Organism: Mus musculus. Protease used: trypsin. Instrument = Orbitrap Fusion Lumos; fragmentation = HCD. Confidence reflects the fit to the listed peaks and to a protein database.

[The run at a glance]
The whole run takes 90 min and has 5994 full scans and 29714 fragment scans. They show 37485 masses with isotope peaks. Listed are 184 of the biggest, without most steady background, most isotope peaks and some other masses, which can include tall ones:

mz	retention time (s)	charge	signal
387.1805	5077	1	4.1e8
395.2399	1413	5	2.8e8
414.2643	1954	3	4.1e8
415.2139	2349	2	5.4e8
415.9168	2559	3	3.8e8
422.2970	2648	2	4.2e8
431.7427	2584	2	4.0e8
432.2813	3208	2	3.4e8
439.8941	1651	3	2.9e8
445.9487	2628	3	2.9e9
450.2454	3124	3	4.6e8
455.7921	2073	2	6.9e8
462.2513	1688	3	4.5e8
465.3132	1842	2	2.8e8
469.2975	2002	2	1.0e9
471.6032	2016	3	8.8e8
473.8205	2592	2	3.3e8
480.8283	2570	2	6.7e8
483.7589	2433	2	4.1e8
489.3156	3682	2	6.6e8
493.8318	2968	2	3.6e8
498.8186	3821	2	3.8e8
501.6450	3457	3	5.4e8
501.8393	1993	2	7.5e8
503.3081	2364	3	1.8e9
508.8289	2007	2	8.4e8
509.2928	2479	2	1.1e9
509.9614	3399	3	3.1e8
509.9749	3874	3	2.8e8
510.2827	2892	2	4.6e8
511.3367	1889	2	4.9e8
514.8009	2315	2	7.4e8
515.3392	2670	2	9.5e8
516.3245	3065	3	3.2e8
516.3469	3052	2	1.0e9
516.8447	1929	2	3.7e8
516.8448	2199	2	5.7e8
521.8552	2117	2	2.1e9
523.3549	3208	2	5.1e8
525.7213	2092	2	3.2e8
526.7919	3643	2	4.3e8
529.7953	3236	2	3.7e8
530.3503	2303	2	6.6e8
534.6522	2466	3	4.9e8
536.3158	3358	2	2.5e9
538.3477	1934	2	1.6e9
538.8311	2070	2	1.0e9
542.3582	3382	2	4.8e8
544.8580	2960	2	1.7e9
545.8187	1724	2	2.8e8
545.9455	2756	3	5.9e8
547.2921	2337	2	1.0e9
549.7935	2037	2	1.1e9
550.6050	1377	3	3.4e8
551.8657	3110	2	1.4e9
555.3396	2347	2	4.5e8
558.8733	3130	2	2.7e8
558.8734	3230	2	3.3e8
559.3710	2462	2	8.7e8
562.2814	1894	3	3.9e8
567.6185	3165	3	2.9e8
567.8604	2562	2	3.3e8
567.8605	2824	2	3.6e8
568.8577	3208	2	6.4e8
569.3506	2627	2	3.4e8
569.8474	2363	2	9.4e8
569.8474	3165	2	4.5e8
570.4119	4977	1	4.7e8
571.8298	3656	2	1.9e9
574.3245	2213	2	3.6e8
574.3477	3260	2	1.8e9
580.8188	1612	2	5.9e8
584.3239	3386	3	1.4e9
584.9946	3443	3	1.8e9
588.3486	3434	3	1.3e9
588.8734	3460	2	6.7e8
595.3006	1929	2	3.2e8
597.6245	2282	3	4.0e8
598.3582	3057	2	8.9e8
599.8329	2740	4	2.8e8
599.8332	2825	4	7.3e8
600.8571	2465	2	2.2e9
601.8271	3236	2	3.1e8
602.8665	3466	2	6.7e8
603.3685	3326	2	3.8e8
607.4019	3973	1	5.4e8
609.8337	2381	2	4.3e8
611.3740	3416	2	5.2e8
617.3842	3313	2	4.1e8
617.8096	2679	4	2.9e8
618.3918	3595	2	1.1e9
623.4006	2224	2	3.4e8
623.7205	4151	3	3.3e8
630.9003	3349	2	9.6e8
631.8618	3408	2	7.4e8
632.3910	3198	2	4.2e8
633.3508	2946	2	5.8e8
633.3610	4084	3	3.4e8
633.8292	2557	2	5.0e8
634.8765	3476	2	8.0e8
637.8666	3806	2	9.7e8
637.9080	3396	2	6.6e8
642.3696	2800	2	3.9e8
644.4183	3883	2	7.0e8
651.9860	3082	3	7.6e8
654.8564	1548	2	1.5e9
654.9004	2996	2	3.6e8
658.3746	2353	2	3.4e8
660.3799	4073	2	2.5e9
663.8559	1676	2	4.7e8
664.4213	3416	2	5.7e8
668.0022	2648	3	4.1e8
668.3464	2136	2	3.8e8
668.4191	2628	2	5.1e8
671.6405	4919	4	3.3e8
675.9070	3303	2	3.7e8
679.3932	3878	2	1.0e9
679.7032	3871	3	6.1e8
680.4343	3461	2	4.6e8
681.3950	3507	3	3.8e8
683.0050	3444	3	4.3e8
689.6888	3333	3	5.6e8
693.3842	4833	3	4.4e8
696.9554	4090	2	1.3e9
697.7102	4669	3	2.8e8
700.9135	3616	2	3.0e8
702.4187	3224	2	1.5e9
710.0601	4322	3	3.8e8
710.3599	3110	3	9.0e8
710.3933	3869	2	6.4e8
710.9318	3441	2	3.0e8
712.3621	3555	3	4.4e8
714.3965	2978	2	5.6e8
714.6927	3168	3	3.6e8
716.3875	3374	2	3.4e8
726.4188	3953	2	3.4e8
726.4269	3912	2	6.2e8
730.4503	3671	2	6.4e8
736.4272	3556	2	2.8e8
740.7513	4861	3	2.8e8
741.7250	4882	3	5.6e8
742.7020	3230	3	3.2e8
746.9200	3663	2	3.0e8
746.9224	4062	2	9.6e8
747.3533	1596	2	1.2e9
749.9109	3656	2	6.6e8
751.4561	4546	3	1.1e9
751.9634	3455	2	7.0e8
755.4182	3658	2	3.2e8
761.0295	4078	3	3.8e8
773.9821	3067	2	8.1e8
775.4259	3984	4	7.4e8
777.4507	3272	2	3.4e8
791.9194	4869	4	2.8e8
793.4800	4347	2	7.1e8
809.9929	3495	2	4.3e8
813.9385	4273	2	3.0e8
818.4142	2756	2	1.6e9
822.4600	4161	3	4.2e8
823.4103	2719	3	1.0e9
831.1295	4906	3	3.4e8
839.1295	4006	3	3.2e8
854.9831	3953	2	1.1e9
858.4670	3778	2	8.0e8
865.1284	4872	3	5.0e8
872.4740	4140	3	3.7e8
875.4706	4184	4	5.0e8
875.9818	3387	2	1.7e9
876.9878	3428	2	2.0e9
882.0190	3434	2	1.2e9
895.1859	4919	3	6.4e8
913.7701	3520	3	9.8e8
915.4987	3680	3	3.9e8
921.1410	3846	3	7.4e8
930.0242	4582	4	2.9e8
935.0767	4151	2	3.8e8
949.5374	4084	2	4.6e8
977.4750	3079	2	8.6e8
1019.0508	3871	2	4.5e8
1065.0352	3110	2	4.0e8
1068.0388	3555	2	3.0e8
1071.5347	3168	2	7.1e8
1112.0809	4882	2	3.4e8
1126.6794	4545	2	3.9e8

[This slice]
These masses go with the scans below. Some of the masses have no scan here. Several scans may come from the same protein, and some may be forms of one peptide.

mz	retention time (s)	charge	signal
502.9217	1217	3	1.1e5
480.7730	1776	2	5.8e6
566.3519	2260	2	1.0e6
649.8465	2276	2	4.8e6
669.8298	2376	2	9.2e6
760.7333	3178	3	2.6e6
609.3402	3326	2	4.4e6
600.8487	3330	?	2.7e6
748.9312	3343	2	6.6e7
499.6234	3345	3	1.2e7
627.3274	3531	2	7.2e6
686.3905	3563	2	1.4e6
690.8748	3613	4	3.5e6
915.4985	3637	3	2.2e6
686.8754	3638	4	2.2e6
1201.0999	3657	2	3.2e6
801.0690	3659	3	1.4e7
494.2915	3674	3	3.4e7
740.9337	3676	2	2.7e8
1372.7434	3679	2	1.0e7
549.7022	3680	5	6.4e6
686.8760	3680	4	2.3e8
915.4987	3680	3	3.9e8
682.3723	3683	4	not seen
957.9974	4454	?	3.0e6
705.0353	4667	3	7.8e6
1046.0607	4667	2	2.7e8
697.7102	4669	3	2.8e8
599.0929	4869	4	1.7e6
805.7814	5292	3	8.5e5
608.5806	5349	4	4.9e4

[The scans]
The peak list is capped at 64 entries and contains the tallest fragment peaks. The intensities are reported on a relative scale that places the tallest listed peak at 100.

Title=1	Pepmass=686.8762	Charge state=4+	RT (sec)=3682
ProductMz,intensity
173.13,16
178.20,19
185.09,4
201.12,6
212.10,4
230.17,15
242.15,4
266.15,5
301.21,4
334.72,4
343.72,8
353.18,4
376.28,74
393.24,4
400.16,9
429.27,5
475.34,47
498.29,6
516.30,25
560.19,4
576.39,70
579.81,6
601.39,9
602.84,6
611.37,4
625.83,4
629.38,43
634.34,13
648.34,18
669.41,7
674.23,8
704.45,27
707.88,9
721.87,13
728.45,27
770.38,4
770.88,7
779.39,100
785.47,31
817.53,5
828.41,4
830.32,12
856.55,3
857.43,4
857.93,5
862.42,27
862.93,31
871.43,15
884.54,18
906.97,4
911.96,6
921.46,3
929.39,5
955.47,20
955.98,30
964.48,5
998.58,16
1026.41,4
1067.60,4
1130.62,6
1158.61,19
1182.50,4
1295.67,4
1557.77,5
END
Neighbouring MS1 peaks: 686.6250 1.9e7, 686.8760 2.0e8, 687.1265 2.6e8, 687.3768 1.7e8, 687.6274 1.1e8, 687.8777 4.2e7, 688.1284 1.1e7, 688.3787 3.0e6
Assigned peaks: 376.28 -> y1; 475.34 -> y2; 576.39 -> y3; 704.45 -> y4; 817.53 -> y5; 579.81 -> y19++++; 301.21 -> b1; 429.27 -> b3; 516.30 -> b4; 629.38 -> b5; 728.45 -> b6; 785.47 -> b7; 884.54 -> b8; 998.58 -> b9; 1158.61 -> b10; 1295.67 -> b11; 648.34 -> b11++; 721.87 -> b12++; 1557.77 -> b13; 779.39 -> b13++; 871.43 -> b15++; 964.48 -> b17++; 343.72 -> y4-H2O++; 498.29 -> b4-H2O; 611.37 -> b5-H2O; 770.38 -> b13-H2O++; 770.88 -> b13-NH3++; 862.42 -> b15-H2O++; 911.96 -> b16-H2O++; 955.47 -> b17-H2O++; 601.39 -> a5; 856.55 -> a8; 1130.62 -> a10; 173.13 -> internal SI-CO; 185.09 -> internal PS; 201.12 -> internal SI; 242.15 -> internal LQ; 400.16 -> internal HFD; 560.19 -> internal C(+57.02)HFD; 230.17 -> intact tag; 862.93 -> b15-H2O++ 13C; 955.98 -> b17-H2O++ 13C
Best candidate: (+229.16)-AGASIVGVNC(+57.02)HFDPSVSLQTVK(+229.16), near certain, 99%
Protein: Betaine--homocysteine S-methyltransferase 1 (Bhmt, O35490)

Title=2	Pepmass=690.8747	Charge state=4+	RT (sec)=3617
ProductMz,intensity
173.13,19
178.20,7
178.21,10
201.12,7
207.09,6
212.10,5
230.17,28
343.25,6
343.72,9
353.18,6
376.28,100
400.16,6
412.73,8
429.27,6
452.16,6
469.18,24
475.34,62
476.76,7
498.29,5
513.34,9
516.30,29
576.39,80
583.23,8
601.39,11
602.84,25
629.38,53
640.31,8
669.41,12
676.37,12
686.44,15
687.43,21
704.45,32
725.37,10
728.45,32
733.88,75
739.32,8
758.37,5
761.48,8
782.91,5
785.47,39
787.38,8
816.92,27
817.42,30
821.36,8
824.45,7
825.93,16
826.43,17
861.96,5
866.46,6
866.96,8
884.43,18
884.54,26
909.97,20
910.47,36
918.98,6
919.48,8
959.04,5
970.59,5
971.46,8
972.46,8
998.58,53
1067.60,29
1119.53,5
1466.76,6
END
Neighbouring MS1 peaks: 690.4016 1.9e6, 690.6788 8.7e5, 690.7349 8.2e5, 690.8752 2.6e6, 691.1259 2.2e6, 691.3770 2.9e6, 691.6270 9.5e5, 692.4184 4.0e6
Assigned peaks: 376.28 -> y1; 475.34 -> y2; 576.39 -> y3; 704.45 -> y4; 429.27 -> b3; 516.30 -> b4; 629.38 -> b5; 728.45 -> b6; 785.47 -> b7; 884.54 -> b8; 998.58 -> b9; 686.44 -> y4-H2O; 687.43 -> y4-NH3; 343.72 -> y4-H2O++; 498.29 -> b4-H2O; 601.39 -> a5; 970.59 -> a9; 173.13 -> internal SI-CO; 201.12 -> internal SI; 230.17 -> intact tag
Best candidate: (+229.16)-AGASIVGVNC(+57.02)H(+15.99)FDPSVSLQTVK(+229.16), toss-up, 50%; else (+229.16)-AGASIVGVNC(+57.02)HFDP(+15.99)SVSLQTVK(+229.16), long shot, 20%
Same sequence; the site is what is uncertain.
Protein: Betaine--homocysteine S-methyltransferase 1 (Bhmt, O35490), if the peptide is right

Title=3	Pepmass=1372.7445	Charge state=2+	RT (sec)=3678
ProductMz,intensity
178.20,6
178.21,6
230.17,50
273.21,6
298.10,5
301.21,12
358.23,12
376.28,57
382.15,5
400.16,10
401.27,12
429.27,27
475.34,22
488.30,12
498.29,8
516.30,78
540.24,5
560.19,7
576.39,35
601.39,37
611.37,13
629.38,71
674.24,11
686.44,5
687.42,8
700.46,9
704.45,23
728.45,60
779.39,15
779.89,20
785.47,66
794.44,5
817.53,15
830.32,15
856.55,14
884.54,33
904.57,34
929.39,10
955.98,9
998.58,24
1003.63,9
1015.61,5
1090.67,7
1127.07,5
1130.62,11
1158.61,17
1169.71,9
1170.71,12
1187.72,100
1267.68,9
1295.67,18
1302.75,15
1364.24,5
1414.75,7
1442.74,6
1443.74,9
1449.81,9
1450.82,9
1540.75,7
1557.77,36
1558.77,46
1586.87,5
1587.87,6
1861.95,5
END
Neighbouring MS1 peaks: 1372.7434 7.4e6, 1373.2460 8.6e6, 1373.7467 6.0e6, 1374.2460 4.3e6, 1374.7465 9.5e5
The same neutral mass as scan 1, at another charge and at about the same time. The peaks in common include that scan's b11, b13, b13++, y1, y2, y3, y4 and y5.
Assigned peaks: 376.28 -> y1; 475.34 -> y2; 576.39 -> y3; 704.45 -> y4; 817.53 -> y5; 904.57 -> y6; 1003.63 -> y7; 1090.67 -> y8; 1187.72 -> y9; 1302.75 -> y10; 1449.81 -> y11; 1586.87 -> y12; 301.21 -> b1; 358.23 -> b2; 429.27 -> b3; 516.30 -> b4; 629.38 -> b5; 728.45 -> b6; 785.47 -> b7; 884.54 -> b8; 998.58 -> b9; 1158.61 -> b10; 1295.67 -> b11; 1442.74 -> b12; 1557.77 -> b13; 779.39 -> b13++; 686.44 -> y4-H2O; 687.42 -> y4-NH3; 1169.71 -> y9-H2O; 498.29 -> b4-H2O; 611.37 -> b5-H2O; 1540.75 -> b13-NH3; 955.98 -> b17-NH3++; 1127.07 -> b20-NH3++; 273.21 -> a1; 401.27 -> a3; 488.30 -> a4; 601.39 -> a5; 700.46 -> a6; 856.55 -> a8; 1130.62 -> a10; 1267.68 -> a11; 1414.75 -> a12; 1364.24 -> p-NH3++; 298.10 -> internal C(+57.02)H; 400.16 -> internal HFD; 560.19 -> internal C(+57.02)HFD; 230.17 -> intact tag; 779.89 -> b13++ 13C; 1170.71 -> y9-H2O 13C; 1443.74 -> b12 13C; 1450.82 -> y11 13C; 1558.77 -> b13 13C; 1587.87 -> y12 13C
Best candidate: (+229.16)-AGASIVGVNC(+57.02)HFDPSVSLQTVK(+229.16), near certain, 99%
Protein: Betaine--homocysteine S-methyltransferase 1 (Bhmt, O35490)

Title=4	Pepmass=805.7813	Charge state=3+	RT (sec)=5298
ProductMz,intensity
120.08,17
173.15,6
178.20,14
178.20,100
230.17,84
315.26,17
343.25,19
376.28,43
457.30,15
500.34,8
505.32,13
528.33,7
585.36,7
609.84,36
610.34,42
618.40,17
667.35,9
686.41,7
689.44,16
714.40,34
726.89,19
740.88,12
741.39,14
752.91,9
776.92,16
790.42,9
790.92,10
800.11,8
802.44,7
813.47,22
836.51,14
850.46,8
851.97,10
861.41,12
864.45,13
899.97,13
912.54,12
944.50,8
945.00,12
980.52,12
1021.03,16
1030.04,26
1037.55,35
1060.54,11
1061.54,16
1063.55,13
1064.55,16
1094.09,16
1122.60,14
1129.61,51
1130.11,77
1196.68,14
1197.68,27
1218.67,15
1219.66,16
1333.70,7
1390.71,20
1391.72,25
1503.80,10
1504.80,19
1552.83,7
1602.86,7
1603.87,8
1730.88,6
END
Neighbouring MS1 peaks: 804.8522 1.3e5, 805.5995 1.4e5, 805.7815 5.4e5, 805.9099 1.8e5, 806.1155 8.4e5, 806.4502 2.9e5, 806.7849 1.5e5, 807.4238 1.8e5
Assigned peaks: none made
Best candidate: no reliable match

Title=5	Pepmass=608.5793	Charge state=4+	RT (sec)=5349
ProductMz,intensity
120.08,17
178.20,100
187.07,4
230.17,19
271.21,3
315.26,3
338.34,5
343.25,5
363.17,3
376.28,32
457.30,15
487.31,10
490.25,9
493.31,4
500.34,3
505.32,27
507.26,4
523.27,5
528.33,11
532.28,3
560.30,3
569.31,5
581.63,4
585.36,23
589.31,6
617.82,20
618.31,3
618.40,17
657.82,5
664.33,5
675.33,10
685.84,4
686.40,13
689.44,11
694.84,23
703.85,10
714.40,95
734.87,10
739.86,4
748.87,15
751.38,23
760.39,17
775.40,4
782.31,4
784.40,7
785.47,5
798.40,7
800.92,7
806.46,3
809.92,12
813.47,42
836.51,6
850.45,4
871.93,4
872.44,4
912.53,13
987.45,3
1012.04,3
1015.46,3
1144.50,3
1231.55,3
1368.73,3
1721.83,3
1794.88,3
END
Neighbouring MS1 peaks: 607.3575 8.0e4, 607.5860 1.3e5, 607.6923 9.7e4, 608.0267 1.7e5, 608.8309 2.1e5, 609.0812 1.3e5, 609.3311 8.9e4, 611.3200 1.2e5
Assigned peaks: none made
Best candidate: unidentified

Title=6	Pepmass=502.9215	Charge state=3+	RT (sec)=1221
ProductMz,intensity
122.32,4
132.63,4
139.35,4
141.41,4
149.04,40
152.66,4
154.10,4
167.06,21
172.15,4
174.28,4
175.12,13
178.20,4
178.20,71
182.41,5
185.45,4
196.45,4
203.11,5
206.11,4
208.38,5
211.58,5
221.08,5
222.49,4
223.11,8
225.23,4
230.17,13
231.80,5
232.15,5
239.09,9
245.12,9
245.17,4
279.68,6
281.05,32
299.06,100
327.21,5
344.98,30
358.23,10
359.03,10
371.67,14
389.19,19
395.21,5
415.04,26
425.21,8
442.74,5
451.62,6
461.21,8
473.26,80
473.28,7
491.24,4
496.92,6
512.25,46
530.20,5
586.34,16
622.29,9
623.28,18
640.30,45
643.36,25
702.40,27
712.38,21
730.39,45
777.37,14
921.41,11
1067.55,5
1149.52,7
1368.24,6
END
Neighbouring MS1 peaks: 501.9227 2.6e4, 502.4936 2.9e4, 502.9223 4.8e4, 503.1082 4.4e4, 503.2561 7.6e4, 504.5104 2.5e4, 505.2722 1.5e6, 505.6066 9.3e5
Assigned peaks: 175.12 -> y1; 425.21 -> y3; 512.25 -> y4; 640.30 -> y5; 777.37 -> y6; 389.19 -> y6++; 921.41 -> y8; 461.21 -> y8++; 1149.52 -> y10; 358.23 -> b1; 473.26 -> b2; 586.34 -> b3; 643.36 -> b4; 730.39 -> b5; 245.12 -> y2-NH3; 622.29 -> y5-H2O; 623.28 -> y5-NH3; 712.38 -> b5-H2O; 702.40 -> a5; 496.92 -> p-H2O+++; 395.21 -> internal IGSH; 230.17 -> intact tag
Best candidate: (+229.16)-QDIGSHQSYSR, near certain, 99%
Protein: Hematopoietic progenitor cell antigen CD34 (Cd34, Q64314)

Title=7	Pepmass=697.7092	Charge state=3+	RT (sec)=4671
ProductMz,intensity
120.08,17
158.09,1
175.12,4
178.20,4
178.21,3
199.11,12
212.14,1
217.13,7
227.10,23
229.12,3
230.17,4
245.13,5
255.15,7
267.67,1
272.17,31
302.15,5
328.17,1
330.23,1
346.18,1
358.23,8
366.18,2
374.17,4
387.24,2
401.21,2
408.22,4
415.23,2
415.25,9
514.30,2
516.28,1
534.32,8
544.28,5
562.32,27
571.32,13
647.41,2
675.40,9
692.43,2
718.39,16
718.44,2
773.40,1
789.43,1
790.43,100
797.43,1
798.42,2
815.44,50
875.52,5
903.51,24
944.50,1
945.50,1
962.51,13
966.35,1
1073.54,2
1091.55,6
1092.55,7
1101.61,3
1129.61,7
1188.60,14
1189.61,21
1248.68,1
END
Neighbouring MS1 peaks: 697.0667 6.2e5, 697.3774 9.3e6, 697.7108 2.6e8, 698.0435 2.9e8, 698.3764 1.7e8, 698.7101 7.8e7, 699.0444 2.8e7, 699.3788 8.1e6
Assigned peaks: 175.12 -> y1; 272.17 -> y2; 401.21 -> y3; 514.30 -> y4; 571.32 -> y5; 718.39 -> y6; 815.44 -> y7; 408.22 -> y7++; 962.51 -> y8; 1091.55 -> y9; 1188.60 -> y10; 358.23 -> b1; 415.25 -> b2; 562.32 -> b3; 675.40 -> b4; 790.43 -> b5; 903.51 -> b6; 1129.61 -> b8; 158.09 -> y1-NH3; 255.15 -> y2-NH3; 797.43 -> y7-H2O; 798.42 -> y7-NH3; 944.50 -> y8-H2O; 1073.54 -> y9-H2O; 773.40 -> b5-NH3; 330.23 -> a1; 534.32 -> a3; 647.41 -> a4; 875.52 -> a6; 1101.61 -> a8; 199.11 -> internal PE-CO; 217.13 -> internal FP-CO; 227.10 -> internal PE; 229.12 -> internal ID; 245.13 -> internal FP; 302.15 -> internal PFG; 374.17 -> internal PEF; 415.23 -> internal PFGL; 544.28 -> internal PFGLE; 120.08 -> imm. F; 230.17 -> intact tag; 945.50 -> y8-H2O 13C; 1092.55 -> y9 13C
Best candidate: (+229.16)-QGFIDLPEFPFGLEPR, near certain, 99%
Protein: Betaine--homocysteine S-methyltransferase 1 (Bhmt, O35490)

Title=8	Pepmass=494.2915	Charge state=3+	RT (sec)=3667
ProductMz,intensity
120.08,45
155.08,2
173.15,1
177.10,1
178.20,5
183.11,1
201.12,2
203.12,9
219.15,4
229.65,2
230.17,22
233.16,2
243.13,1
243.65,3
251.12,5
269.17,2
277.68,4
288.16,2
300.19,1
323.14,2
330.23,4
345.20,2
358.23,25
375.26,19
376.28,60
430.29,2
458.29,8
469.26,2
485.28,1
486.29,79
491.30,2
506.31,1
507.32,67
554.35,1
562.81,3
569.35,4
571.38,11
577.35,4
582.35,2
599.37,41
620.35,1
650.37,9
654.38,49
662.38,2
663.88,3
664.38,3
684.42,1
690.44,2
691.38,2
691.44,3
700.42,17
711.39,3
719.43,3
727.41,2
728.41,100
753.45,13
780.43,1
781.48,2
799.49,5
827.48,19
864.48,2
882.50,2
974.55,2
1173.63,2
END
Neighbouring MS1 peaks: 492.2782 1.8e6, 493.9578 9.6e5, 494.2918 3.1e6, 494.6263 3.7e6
Assigned peaks: 376.28 -> y1; 507.32 -> y2; 654.38 -> y3; 753.45 -> y4; 882.50 -> y5; 358.23 -> b1; 486.29 -> b2; 599.37 -> b3; 728.41 -> b4; 827.48 -> b5; 974.55 -> b6; 864.48 -> y5-H2O; 469.26 -> b2-NH3; 582.35 -> b3-NH3; 711.39 -> b4-NH3; 330.23 -> a1; 458.29 -> a2; 571.38 -> a3; 700.42 -> a4; 799.49 -> a5; 243.13 -> internal LE; 120.08 -> imm. F; 230.17 -> intact tag
Best candidate: (+229.16)-QQLEVFMK(+229.16), near certain, 99%
Protein: Betaine--homocysteine S-methyltransferase 1 (Bhmt, O35490)

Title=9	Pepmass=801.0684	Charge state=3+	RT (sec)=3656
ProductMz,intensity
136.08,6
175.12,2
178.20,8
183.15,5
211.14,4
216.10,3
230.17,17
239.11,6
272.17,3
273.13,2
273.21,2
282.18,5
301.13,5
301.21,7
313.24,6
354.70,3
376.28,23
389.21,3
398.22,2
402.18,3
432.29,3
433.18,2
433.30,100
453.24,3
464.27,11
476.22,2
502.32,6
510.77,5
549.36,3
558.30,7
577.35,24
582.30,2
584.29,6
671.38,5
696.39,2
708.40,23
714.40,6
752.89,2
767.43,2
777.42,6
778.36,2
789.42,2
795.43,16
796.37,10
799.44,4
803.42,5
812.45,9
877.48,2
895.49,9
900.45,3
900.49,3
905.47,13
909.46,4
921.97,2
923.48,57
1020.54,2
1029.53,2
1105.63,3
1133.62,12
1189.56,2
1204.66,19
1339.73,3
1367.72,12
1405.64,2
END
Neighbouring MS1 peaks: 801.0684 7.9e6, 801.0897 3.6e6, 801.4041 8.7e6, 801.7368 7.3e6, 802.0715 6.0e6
Assigned peaks: 376.28 -> y1; 433.30 -> y2; 584.29 -> y3; 796.37 -> y5; 301.21 -> b1; 464.27 -> b2; 577.35 -> b3; 708.40 -> b4; 795.43 -> b5; 923.48 -> b6; 1020.54 -> b7; 1133.62 -> b8; 1204.66 -> b9; 1367.72 -> b10; 752.89 -> b11++; 803.42 -> b12++; 909.46 -> b14++; 778.36 -> y5-H2O; 777.42 -> b5-H2O; 905.47 -> b6-H2O; 900.45 -> b14-H2O++; 273.21 -> a1; 549.36 -> a3; 767.43 -> a5; 895.49 -> a6; 1105.63 -> a8; 1339.73 -> a10; 183.15 -> internal PL-CO; 211.14 -> internal PL; 216.10 -> internal SQ; 239.11 -> internal HT; 273.13 -> internal YH-CO; 282.18 -> internal PLA; 301.13 -> internal YH; 402.18 -> internal YHT; 582.30 -> internal PLAYH; 136.08 -> imm. Y; 230.17 -> intact tag
Best candidate: (+229.16)-AYLMSQPLAYHTPDC(+47.98)GK(+229.16), very likely, 90%
Protein: Betaine--homocysteine S-methyltransferase 1 (Bhmt, O35490)

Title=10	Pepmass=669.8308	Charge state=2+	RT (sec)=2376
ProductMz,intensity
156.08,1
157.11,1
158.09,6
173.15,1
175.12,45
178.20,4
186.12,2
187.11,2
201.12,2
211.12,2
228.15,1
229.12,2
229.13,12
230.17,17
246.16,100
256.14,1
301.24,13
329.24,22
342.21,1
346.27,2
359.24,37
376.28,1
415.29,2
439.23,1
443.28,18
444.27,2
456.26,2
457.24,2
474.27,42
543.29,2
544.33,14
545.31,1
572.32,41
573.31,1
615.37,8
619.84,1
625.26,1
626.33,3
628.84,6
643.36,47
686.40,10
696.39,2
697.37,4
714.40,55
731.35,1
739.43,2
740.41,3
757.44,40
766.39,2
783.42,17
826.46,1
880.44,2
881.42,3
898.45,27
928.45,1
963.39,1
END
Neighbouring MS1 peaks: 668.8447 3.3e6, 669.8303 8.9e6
Assigned peaks: 175.12 -> y1; 246.16 -> y2; 359.24 -> y3; 474.27 -> y4; 625.26 -> y5; 329.24 -> b1; 443.28 -> b2; 572.32 -> b3; 643.36 -> b4; 714.40 -> b5; 157.11 -> y1-H2O; 158.09 -> y1-NH3; 228.15 -> y2-H2O; 229.13 -> y2-NH3; 342.21 -> y3-NH3; 456.26 -> y4-H2O; 457.24 -> y4-NH3; 626.33 -> b4-NH3; 696.39 -> b5-H2O; 697.37 -> b5-NH3; 963.39 -> b7-NH3; 301.24 -> a1; 415.29 -> a2; 544.33 -> a3; 615.37 -> a4; 686.40 -> a5; 201.12 -> internal DI-CO; 229.12 -> internal DI; 230.17 -> intact tag
Best candidate: (+229.16)-VNEAAC(+47.98)DIAR, very likely, 90%
Protein: Betaine--homocysteine S-methyltransferase 1 (Bhmt, O35490)

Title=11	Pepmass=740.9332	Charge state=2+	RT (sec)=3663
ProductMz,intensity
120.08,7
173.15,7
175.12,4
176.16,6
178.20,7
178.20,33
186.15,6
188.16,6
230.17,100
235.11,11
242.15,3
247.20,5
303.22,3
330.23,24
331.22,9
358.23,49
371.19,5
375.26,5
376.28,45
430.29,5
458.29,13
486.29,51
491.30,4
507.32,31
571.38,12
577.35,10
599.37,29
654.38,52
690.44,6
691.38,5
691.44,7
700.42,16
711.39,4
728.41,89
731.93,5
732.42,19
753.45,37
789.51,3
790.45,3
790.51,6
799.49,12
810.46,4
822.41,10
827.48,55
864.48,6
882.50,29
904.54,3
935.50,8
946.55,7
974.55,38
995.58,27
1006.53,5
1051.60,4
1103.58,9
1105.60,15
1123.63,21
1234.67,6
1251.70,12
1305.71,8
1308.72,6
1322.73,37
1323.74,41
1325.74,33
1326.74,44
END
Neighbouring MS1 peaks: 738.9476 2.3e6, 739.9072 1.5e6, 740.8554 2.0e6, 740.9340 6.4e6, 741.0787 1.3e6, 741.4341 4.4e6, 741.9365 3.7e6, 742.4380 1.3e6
The same neutral mass as scan 8, in a different charge state and at about the same time. Recurring here: that scan's b4, b5, b6, y1, y2, y3, y4 and y5.
Assigned peaks: 376.28 -> y1; 507.32 -> y2; 654.38 -> y3; 753.45 -> y4; 882.50 -> y5; 995.58 -> y6; 1123.63 -> y7; 358.23 -> b1; 486.29 -> b2; 599.37 -> b3; 728.41 -> b4; 827.48 -> b5; 974.55 -> b6; 1105.60 -> b7; 864.48 -> y5-H2O; 711.39 -> b4-NH3; 810.46 -> b5-NH3; 330.23 -> a1; 458.29 -> a2; 571.38 -> a3; 700.42 -> a4; 799.49 -> a5; 946.55 -> a6; 731.93 -> p-H2O++; 732.42 -> p-NH3++; 242.15 -> internal QL; 371.19 -> internal QLE; 120.08 -> imm. F; 230.17 -> intact tag
Best candidate: (+229.16)-QQLEVFMK(+229.16), near certain, 99%
Protein: Betaine--homocysteine S-methyltransferase 1 (Bhmt, O35490)

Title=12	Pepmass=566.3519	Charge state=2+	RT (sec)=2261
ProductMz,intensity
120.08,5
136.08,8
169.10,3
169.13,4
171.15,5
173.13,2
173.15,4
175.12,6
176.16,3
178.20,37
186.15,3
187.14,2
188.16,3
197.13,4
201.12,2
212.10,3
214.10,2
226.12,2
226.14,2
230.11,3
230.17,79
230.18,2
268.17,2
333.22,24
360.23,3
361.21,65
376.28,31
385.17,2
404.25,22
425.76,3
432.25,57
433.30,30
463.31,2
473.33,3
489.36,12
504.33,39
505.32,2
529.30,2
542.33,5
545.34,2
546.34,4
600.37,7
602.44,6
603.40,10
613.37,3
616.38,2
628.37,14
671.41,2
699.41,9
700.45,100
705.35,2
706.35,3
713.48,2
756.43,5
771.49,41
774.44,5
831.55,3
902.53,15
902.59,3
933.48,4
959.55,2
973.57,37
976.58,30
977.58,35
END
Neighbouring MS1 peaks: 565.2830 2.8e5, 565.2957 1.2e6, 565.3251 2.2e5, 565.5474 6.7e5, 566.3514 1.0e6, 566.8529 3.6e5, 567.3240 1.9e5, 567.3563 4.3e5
Assigned peaks: 376.28 -> y1; 433.30 -> y2; 504.33 -> y3; 603.40 -> y4; 700.45 -> y5; 771.49 -> y6; 361.21 -> b1; 432.25 -> b2; 529.30 -> b3; 628.37 -> b4; 699.41 -> b5; 756.43 -> b6; 333.22 -> a1; 404.25 -> a2; 600.37 -> a4; 671.41 -> a5; 169.10 -> internal AP; 169.13 -> internal PV-CO; 197.13 -> internal PV; 268.17 -> internal APV; 230.17 -> intact tag
Best candidate: (+229.16)-MAPVAGK(+229.16), near certain, 99%
Protein: Betaine--homocysteine S-methyltransferase 1 (Bhmt, O35490)

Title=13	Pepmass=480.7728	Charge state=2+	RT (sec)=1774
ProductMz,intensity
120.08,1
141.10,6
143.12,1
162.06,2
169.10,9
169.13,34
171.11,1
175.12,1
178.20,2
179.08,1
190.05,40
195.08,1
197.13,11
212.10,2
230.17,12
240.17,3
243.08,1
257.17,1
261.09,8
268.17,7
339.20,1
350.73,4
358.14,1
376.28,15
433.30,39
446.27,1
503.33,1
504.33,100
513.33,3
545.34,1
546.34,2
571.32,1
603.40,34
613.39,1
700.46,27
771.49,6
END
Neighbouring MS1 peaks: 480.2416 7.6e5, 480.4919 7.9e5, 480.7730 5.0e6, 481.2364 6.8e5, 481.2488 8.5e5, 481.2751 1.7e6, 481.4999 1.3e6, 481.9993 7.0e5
Compared with scan 12, this peptide measures about 171.16 Da lighter. The peaks in common include scan 12's y1, y2, y3, y4, y5 and y6. Moved by the same mass: scan 12's b1 to 190.05, b2 to 261.09, b3 to 358.14.
Assigned peaks: 376.28 -> y1; 433.30 -> y2; 504.33 -> y3; 603.40 -> y4; 700.46 -> y5; 350.73 -> y5++; 771.49 -> y6; 190.05 -> b1; 261.09 -> b2; 358.14 -> b3; 243.08 -> b2-H2O; 162.06 -> a1; 141.10 -> internal AP-CO; 143.12 -> internal VA-CO; 169.10 -> internal AP; 169.13 -> internal PV-CO; 171.11 -> internal VA; 197.13 -> internal PV; 268.17 -> internal APV; 339.20 -> internal APVA; 230.17 -> intact tag
Best candidate: (+42.01)-M(+15.99)APVAGK(+229.16), near certain, 99%
Protein: Betaine--homocysteine S-methyltransferase 1 (Bhmt, O35490)

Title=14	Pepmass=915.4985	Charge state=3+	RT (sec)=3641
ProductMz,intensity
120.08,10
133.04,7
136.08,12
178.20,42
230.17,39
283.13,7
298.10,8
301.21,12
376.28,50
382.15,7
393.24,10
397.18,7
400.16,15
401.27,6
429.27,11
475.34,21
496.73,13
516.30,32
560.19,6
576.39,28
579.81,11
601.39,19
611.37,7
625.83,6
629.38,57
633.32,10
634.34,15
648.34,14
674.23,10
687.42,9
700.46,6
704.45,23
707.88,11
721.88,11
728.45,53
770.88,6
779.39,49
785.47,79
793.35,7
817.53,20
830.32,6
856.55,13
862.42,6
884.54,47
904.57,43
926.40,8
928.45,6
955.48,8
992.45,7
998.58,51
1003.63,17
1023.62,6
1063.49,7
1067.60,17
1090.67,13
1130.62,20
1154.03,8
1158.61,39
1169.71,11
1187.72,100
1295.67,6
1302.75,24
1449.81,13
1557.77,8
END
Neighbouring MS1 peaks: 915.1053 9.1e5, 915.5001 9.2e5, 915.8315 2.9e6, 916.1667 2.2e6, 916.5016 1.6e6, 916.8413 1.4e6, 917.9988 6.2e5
The same neutral mass as scan 3, at another charge. The peaks in common include scan 3's y4, y5, y6, y7, y8, y9, y10 and y11.
Assigned peaks: 376.28 -> y1; 475.34 -> y2; 576.39 -> y3; 704.45 -> y4; 817.53 -> y5; 904.57 -> y6; 1003.63 -> y7; 1090.67 -> y8; 1187.72 -> y9; 1302.75 -> y10; 1449.81 -> y11; 301.21 -> b1; 429.27 -> b3; 516.30 -> b4; 629.38 -> b5; 728.45 -> b6; 785.47 -> b7; 884.54 -> b8; 998.58 -> b9; 1158.61 -> b10; 1295.67 -> b11; 648.34 -> b11++; 721.88 -> b12++; 1557.77 -> b13; 779.39 -> b13++; 687.42 -> y4-NH3; 1169.71 -> y9-H2O; 611.37 -> b5-H2O; 770.88 -> b13-NH3++; 862.42 -> b15-H2O++; 955.48 -> b17-H2O++; 401.27 -> a3; 601.39 -> a5; 700.46 -> a6; 856.55 -> a8; 1130.62 -> a10; 298.10 -> internal C(+57.02)H; 400.16 -> internal HFD; 560.19 -> internal C(+57.02)HFD; 120.08 -> imm. F; 133.04 -> imm. C(cam); 230.17 -> intact tag
Best candidate: (+229.16)-AGASIVGVNC(+57.02)HFDPSVSLQTVK(+229.16), near certain, 99%
Protein: Betaine--homocysteine S-methyltransferase 1 (Bhmt, O35490)

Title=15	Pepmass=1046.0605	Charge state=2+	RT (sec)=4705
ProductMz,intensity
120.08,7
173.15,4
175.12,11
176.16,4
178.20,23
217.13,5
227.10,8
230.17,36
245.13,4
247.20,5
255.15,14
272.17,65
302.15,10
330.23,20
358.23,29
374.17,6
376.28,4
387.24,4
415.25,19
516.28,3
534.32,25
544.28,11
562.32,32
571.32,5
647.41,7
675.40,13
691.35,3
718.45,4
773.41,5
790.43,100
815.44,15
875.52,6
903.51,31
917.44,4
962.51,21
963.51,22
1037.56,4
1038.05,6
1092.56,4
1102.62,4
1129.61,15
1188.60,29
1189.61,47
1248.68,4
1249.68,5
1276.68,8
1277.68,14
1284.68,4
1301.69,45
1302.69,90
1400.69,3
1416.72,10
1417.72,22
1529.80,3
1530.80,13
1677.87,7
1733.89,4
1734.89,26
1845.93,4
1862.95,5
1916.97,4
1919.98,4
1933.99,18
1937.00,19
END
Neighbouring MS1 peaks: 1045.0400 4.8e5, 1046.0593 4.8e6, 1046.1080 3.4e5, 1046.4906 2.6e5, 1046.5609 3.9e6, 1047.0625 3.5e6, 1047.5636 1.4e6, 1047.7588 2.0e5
Same neutral mass as scan 7, in a different charge state. Recurring here: scan 7's b6, b8, y1, y2, y5, y7, y8 and y10.
Assigned peaks: 175.12 -> y1; 272.17 -> y2; 571.32 -> y5; 815.44 -> y7; 962.51 -> y8; 1188.60 -> y10; 1301.69 -> y11; 1416.72 -> y12; 1529.80 -> y13; 1733.89 -> y15; 358.23 -> b1; 415.25 -> b2; 562.32 -> b3; 675.40 -> b4; 790.43 -> b5; 903.51 -> b6; 1129.61 -> b8; 1276.68 -> b9; 255.15 -> y2-NH3; 773.41 -> b5-NH3; 330.23 -> a1; 534.32 -> a3; 647.41 -> a4; 875.52 -> a6; 1248.68 -> a9; 217.13 -> internal FP-CO; 227.10 -> internal PE; 245.13 -> internal FP; 302.15 -> internal PFG; 374.17 -> internal PEF; 544.28 -> internal PFGLE; 120.08 -> imm. F; 230.17 -> intact tag; 963.51 -> y8 13C; 1249.68 -> a9 13C
Best candidate: (+229.16)-QGFIDLPEFPFGLEPR, near certain, 99%
Protein: Betaine--homocysteine S-methyltransferase 1 (Bhmt, O35490)

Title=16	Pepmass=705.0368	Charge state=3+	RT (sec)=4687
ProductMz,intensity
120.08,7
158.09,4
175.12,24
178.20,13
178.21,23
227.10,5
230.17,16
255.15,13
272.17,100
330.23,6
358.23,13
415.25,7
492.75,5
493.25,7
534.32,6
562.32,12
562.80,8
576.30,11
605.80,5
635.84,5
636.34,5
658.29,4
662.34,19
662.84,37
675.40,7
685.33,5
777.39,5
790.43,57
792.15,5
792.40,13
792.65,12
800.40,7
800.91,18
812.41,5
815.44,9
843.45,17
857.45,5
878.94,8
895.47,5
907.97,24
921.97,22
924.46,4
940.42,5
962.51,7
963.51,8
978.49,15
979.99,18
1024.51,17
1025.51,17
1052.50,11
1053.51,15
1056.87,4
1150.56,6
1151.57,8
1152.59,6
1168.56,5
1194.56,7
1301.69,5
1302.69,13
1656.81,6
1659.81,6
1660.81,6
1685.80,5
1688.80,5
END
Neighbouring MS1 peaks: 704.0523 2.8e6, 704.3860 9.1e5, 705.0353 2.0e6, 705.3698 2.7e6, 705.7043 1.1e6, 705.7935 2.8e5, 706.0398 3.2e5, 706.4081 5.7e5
Relative to scan 15, this peptide measures about 21.98 Da heavier. Recurring here: that scan's b2, b3, b4, b5, y1, y2, y7 and y8.
Assigned peaks: 175.12 -> y1; 272.17 -> y2; 815.44 -> y7; 962.51 -> y8; 605.80 -> y10++; 662.34 -> y11++; 358.23 -> b1; 415.25 -> b2; 562.32 -> b3; 675.40 -> b4; 790.43 -> b5; 158.09 -> y1-NH3; 255.15 -> y2-NH3; 330.23 -> a1; 534.32 -> a3; 120.08 -> imm. F; 230.17 -> intact tag; 963.51 -> y8 13C
Best candidate: (+229.16)-QGFIDLPEFPFGLEPR with a sodium ion in place of a proton (+21.982 Da); the site is not settled, very likely, 90%
Protein: Betaine--homocysteine S-methyltransferase 1 (Bhmt, O35490)

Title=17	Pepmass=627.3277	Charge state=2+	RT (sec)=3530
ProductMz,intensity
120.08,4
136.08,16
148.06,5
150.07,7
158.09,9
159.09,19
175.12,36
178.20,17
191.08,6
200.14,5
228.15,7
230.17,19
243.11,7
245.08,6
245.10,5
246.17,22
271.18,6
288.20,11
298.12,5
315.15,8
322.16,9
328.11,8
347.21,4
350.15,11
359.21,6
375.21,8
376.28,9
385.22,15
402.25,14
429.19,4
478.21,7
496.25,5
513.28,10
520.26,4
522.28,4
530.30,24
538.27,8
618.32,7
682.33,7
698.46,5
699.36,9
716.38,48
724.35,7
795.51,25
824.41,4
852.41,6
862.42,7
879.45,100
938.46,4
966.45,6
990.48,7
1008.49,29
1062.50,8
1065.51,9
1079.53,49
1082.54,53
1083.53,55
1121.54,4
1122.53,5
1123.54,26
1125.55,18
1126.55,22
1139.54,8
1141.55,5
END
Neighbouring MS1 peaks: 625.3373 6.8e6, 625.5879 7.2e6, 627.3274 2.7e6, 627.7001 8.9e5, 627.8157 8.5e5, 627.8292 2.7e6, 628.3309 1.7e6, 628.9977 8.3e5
Assigned peaks: none made
Best candidate: no reliable match

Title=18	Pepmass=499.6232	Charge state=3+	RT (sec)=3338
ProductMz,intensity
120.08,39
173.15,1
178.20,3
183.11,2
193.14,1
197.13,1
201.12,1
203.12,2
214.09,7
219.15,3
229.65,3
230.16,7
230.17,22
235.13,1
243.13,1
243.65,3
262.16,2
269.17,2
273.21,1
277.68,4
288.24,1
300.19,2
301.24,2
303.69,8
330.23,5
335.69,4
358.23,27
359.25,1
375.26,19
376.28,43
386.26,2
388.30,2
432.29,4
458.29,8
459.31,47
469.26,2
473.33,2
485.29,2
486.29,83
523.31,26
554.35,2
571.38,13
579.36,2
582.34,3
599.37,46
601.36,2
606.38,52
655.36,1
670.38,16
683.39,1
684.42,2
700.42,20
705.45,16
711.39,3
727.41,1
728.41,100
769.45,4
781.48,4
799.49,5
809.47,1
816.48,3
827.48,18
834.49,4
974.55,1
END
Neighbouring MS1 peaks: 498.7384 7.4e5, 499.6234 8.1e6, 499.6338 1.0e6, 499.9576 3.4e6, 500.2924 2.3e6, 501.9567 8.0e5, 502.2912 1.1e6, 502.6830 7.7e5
Relative to scan 8, this peptide measures about 16.00 Da heavier. Shared peaks include scan 8's b1, b2, b3, b4, b5, b6 and y1. Shifted by that mass: that scan's y2 to 523.31, y3 to 670.38, y4 to 769.45.
Assigned peaks: 376.28 -> y1; 523.31 -> y2; 262.16 -> y2++; 670.38 -> y3; 335.69 -> y3++; 769.45 -> y4; 358.23 -> b1; 486.29 -> b2; 599.37 -> b3; 728.41 -> b4; 827.48 -> b5; 974.55 -> b6; 359.25 -> y1-NH3; 459.31 -> y2-CH4SO; 230.16 -> y2-CH4SO++; 606.38 -> y3-CH4SO; 303.69 -> y3-CH4SO++; 705.45 -> y4-CH4SO; 834.49 -> y5-CH4SO; 469.26 -> b2-NH3; 582.34 -> b3-NH3; 711.39 -> b4-NH3; 809.47 -> b5-H2O; 330.23 -> a1; 458.29 -> a2; 571.38 -> a3; 700.42 -> a4; 799.49 -> a5; 243.13 -> internal LE; 120.08 -> imm. F; 230.17 -> intact tag
Best candidate: (+229.16)-QQLEVFM(+15.99)K(+229.16), near certain, 99%
Protein: Betaine--homocysteine S-methyltransferase 1 (Bhmt, O35490)

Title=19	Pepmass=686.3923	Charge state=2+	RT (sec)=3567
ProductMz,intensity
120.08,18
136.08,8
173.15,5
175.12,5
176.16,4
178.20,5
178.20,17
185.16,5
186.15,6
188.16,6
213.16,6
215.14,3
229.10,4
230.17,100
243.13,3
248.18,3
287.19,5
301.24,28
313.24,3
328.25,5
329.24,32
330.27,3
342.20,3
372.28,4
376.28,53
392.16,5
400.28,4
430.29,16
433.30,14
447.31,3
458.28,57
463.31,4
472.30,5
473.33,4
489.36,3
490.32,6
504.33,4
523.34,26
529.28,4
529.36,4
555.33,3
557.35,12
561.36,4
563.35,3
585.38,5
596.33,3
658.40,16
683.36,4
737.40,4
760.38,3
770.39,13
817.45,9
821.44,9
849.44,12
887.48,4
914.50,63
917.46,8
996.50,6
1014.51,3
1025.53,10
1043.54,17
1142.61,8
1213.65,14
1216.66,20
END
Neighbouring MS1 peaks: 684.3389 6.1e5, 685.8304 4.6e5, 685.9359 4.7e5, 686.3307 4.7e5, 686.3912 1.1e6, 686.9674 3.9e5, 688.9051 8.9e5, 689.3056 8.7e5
Assigned peaks: 376.28 -> y1; 523.34 -> y2; 817.45 -> y4; 914.50 -> y5; 1043.54 -> y6; 329.24 -> b1; 458.28 -> b2; 555.33 -> b3; 849.44 -> b5; 996.50 -> b6; 1025.53 -> y6-H2O; 301.24 -> a1; 430.29 -> a2; 821.44 -> a5; 229.10 -> internal PM; 392.16 -> internal PMY; 120.08 -> imm. F; 136.08 -> imm. Y; 230.17 -> intact tag
Best candidate: (+229.16)-VEPMYFK(+229.16), very likely, 95%
Protein: Cytoglobin (Cygb, Q9CX80)

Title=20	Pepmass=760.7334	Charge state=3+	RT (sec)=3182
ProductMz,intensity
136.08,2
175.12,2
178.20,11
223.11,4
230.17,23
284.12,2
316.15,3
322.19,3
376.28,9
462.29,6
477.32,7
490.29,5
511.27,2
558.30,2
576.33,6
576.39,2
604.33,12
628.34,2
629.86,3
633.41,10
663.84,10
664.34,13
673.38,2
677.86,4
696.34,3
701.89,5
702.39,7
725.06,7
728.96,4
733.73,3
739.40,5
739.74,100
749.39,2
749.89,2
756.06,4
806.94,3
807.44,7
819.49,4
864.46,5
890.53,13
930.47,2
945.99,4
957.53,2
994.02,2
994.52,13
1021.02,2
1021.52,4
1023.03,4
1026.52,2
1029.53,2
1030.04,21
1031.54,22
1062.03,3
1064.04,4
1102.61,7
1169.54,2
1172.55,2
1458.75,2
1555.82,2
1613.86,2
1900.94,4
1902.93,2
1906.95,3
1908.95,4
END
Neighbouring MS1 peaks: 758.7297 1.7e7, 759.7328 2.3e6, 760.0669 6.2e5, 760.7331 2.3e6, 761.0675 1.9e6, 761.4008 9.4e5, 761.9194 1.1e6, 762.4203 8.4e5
Assigned peaks: 376.28 -> y1; 477.32 -> y2; 576.39 -> y3; 633.41 -> y4; 819.49 -> y5; 890.53 -> y6; 1102.61 -> y8; 629.86 -> y9++; 673.38 -> y10++; 490.29 -> b2; 604.33 -> b3; 462.29 -> a2; 576.33 -> a3; 739.40 -> p-CH4SO+++; 284.12 -> internal PDA; 136.08 -> imm. Y; 230.17 -> intact tag
Best candidate: (+229.16)-PYNPSM(+15.99)SRPDAWGVTK(+229.16), very likely, 95%
Protein: Betaine--homocysteine S-methyltransferase 1 (Bhmt, O35490)

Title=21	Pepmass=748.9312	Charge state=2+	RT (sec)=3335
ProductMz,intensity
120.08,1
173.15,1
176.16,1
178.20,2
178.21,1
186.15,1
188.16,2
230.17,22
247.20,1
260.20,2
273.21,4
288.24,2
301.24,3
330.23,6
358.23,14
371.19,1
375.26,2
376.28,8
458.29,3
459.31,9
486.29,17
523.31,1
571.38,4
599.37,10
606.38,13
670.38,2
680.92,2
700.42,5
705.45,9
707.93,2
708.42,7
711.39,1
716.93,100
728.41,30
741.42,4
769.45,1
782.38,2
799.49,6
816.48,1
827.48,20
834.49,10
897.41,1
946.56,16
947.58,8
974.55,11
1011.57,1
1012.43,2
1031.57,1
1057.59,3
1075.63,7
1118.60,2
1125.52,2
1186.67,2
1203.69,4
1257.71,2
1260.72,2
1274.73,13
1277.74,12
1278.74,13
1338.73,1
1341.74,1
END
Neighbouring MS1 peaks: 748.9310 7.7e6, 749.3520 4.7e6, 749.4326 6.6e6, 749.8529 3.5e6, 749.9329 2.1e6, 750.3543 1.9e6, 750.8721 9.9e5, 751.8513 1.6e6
The same neutral mass as scan 18, at another charge and at about the same time. The peaks in common include that scan's b3, b4, b5, b6, y1, y2, y3 and y4.
Assigned peaks: 376.28 -> y1; 523.31 -> y2; 670.38 -> y3; 769.45 -> y4; 1011.57 -> y6; 358.23 -> b1; 486.29 -> b2; 599.37 -> b3; 728.41 -> b4; 827.48 -> b5; 974.55 -> b6; 459.31 -> y2-CH4SO; 606.38 -> y3-CH4SO; 705.45 -> y4-CH4SO; 834.49 -> y5-CH4SO; 947.58 -> y6-CH4SO; 1075.63 -> y7-CH4SO; 711.39 -> b4-NH3; 1057.59 -> b7-CH4SO; 330.23 -> a1; 458.29 -> a2; 571.38 -> a3; 700.42 -> a4; 799.49 -> a5; 946.56 -> a6; 716.93 -> p-CH4SO++; 371.19 -> internal QLE; 120.08 -> imm. F; 230.17 -> intact tag
Best candidate: (+229.16)-QQLEVFM(+15.99)K(+229.16), near certain, 99%
Protein: Betaine--homocysteine S-methyltransferase 1 (Bhmt, O35490)

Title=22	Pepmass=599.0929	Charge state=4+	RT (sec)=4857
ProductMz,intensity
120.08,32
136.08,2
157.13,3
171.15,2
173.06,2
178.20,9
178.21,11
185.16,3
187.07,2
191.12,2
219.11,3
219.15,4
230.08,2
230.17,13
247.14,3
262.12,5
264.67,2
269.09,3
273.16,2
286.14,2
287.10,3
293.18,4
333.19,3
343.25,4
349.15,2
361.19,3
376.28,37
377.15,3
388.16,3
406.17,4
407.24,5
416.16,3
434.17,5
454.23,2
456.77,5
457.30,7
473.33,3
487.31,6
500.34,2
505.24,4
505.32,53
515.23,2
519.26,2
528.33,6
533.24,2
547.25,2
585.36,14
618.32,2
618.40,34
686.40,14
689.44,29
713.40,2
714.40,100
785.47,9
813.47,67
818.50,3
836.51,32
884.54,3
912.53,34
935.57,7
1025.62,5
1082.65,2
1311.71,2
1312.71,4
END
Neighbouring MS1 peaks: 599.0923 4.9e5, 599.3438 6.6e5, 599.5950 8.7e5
Assigned peaks: 376.28 -> y1; 505.32 -> y2; 618.40 -> y3; 689.44 -> y4; 836.51 -> y5; 935.57 -> y6; 343.25 -> b1; 457.30 -> b2; 528.33 -> b3; 585.36 -> b4; 714.40 -> b5; 813.47 -> b6; 912.53 -> b7; 1025.62 -> b8; 1082.65 -> b9; 1311.71 -> b12; 487.31 -> y2-H2O; 818.50 -> y5-H2O; 500.34 -> a3; 686.40 -> a5; 785.47 -> a6; 884.54 -> a7; 173.06 -> internal GD; 187.07 -> internal GE; 191.12 -> internal FA-CO; 219.11 -> internal FA; 219.15 -> internal FV-CO; 230.08 -> internal GDG; 247.14 -> internal FV; 262.12 -> internal GGF; 286.14 -> internal GEV; 287.10 -> internal GDGG; 361.19 -> internal GGFV; 377.15 -> internal DGGF; 120.08 -> imm. F; 230.17 -> intact tag
Best candidate: (+229.16)-LNAGEVVIGDGGFVFALEK(+229.16), near certain, 99%
Protein: Betaine--homocysteine S-methyltransferase 1 (Bhmt, O35490)

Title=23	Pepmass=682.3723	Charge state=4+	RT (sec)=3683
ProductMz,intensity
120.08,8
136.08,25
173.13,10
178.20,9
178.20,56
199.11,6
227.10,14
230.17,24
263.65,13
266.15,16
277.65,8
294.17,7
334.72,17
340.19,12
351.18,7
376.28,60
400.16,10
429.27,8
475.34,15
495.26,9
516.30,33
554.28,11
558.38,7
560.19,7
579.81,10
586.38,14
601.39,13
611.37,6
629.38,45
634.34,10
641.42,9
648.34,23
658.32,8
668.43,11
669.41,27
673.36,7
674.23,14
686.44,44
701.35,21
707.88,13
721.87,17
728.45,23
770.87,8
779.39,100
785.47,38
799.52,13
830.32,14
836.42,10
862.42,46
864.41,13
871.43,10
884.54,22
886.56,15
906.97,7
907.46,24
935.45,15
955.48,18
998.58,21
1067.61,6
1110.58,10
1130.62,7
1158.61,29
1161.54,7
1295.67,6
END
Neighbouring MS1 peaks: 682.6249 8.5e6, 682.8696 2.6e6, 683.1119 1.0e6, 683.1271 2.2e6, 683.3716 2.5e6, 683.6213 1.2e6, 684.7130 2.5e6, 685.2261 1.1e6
Relative to scan 14, the neutral mass is about 18.01 Da lighter. The peaks in common include scan 14's b9, b10, b11, b11++, b12++, b13++, y1 and y2. Shifted by that mass: that scan's y3 to 558.38, y4 to 686.44, y5 to 799.52, y6 to 886.56.
Assigned peaks: 376.28 -> y1; 475.34 -> y2; 558.38 -> y3; 686.44 -> y4; 799.52 -> y5; 886.56 -> y6; 429.27 -> b3; 516.30 -> b4; 629.38 -> b5; 728.45 -> b6; 785.47 -> b7; 884.54 -> b8; 998.58 -> b9; 1158.61 -> b10; 1295.67 -> b11; 648.34 -> b11++; 721.87 -> b12++; 779.39 -> b13++; 871.43 -> b15++; 668.43 -> y4-H2O; 669.41 -> y4-NH3; 334.72 -> y4-H2O++; 611.37 -> b5-H2O; 770.87 -> b13-NH3++; 862.42 -> b15-H2O++; 955.48 -> b17-H2O++; 601.39 -> a5; 1130.62 -> a10; 400.16 -> internal HFD; 560.19 -> internal C(+57.02)HFD; 120.08 -> imm. F; 230.17 -> intact tag
Best candidate: (+229.16)-AGASIVGVNC(+57.02)HFDPSVSLQT(-18.01)VK(+229.16), very likely, 90%
Protein: Betaine--homocysteine S-methyltransferase 1 (Bhmt, O35490)

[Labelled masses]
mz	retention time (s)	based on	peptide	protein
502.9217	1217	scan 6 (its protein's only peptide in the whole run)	(+229.16)-QDIGSHQSYSR	Cd34 (rests on one peptide)
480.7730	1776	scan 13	(+42.01)-M(+15.99)APVAGK(+229.16)	Bhmt
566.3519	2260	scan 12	(+229.16)-MAPVAGK(+229.16)	Bhmt
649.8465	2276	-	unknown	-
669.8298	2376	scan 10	(+229.16)-VNEAAC(+47.98)DIAR	Bhmt
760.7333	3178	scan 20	(+229.16)-PYNPSM(+15.99)SRPDAWGVTK(+229.16)	Bhmt
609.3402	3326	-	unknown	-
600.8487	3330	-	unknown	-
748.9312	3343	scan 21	(+229.16)-QQLEVFM(+15.99)K(+229.16)	Bhmt
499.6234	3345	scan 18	(+229.16)-QQLEVFM(+15.99)K(+229.16)	Bhmt
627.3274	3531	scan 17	unknown	-
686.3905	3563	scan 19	(+229.16)-VEPMYFK(+229.16)	Cygb
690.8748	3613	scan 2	(+229.16)-AGASIVGVNC(+57.02)H(+15.99)FDPSVSLQTVK(+229.16) (only a guess)	Bhmt, if the peptide is right
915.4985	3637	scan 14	(+229.16)-AGASIVGVNC(+57.02)HFDPSVSLQTVK(+229.16)	Bhmt
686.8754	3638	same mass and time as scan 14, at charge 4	(+229.16)-AGASIVGVNC(+57.02)HFDPSVSLQTVK(+229.16)	Bhmt
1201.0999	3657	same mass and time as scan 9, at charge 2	(+229.16)-AYLMSQPLAYHTPDC(+47.98)GK(+229.16)	Bhmt
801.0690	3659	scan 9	(+229.16)-AYLMSQPLAYHTPDC(+47.98)GK(+229.16)	Bhmt
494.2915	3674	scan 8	(+229.16)-QQLEVFMK(+229.16)	Bhmt
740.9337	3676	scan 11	(+229.16)-QQLEVFMK(+229.16)	Bhmt
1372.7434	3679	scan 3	(+229.16)-AGASIVGVNC(+57.02)HFDPSVSLQTVK(+229.16)	Bhmt
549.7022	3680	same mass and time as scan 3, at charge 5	(+229.16)-AGASIVGVNC(+57.02)HFDPSVSLQTVK(+229.16)	Bhmt
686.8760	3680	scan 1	(+229.16)-AGASIVGVNC(+57.02)HFDPSVSLQTVK(+229.16)	Bhmt
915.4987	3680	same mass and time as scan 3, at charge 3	(+229.16)-AGASIVGVNC(+57.02)HFDPSVSLQTVK(+229.16)	Bhmt
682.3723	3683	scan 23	(+229.16)-AGASIVGVNC(+57.02)HFDPSVSLQT(-18.01)VK(+229.16)	Bhmt
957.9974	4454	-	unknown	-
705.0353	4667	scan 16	(+229.16)-QGFIDLPEFPFGLEPR + a sodium ion in place of a proton (+21.982 Da) (site open)	Bhmt
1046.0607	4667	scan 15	(+229.16)-QGFIDLPEFPFGLEPR	Bhmt
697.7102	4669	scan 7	(+229.16)-QGFIDLPEFPFGLEPR	Bhmt
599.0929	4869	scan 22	(+229.16)-LNAGEVVIGDGGFVFALEK(+229.16)	Bhmt
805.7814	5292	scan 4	unknown	-
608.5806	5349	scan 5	unknown	-

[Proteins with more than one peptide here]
- Scans 1, 3, 7, 8, 9, 10, 11, 12, 13, 14, 15, 16, 18, 20, 21, 22 and 23: 8 peptides of Betaine--homocysteine S-methyltransferase 1 (Bhmt, O35490). These scans cover residues 1-7, 17-35, 99-108, 143-150, 208-229, 242-274 and 362-377 of its 407 residues. Scan 2 may belong here too.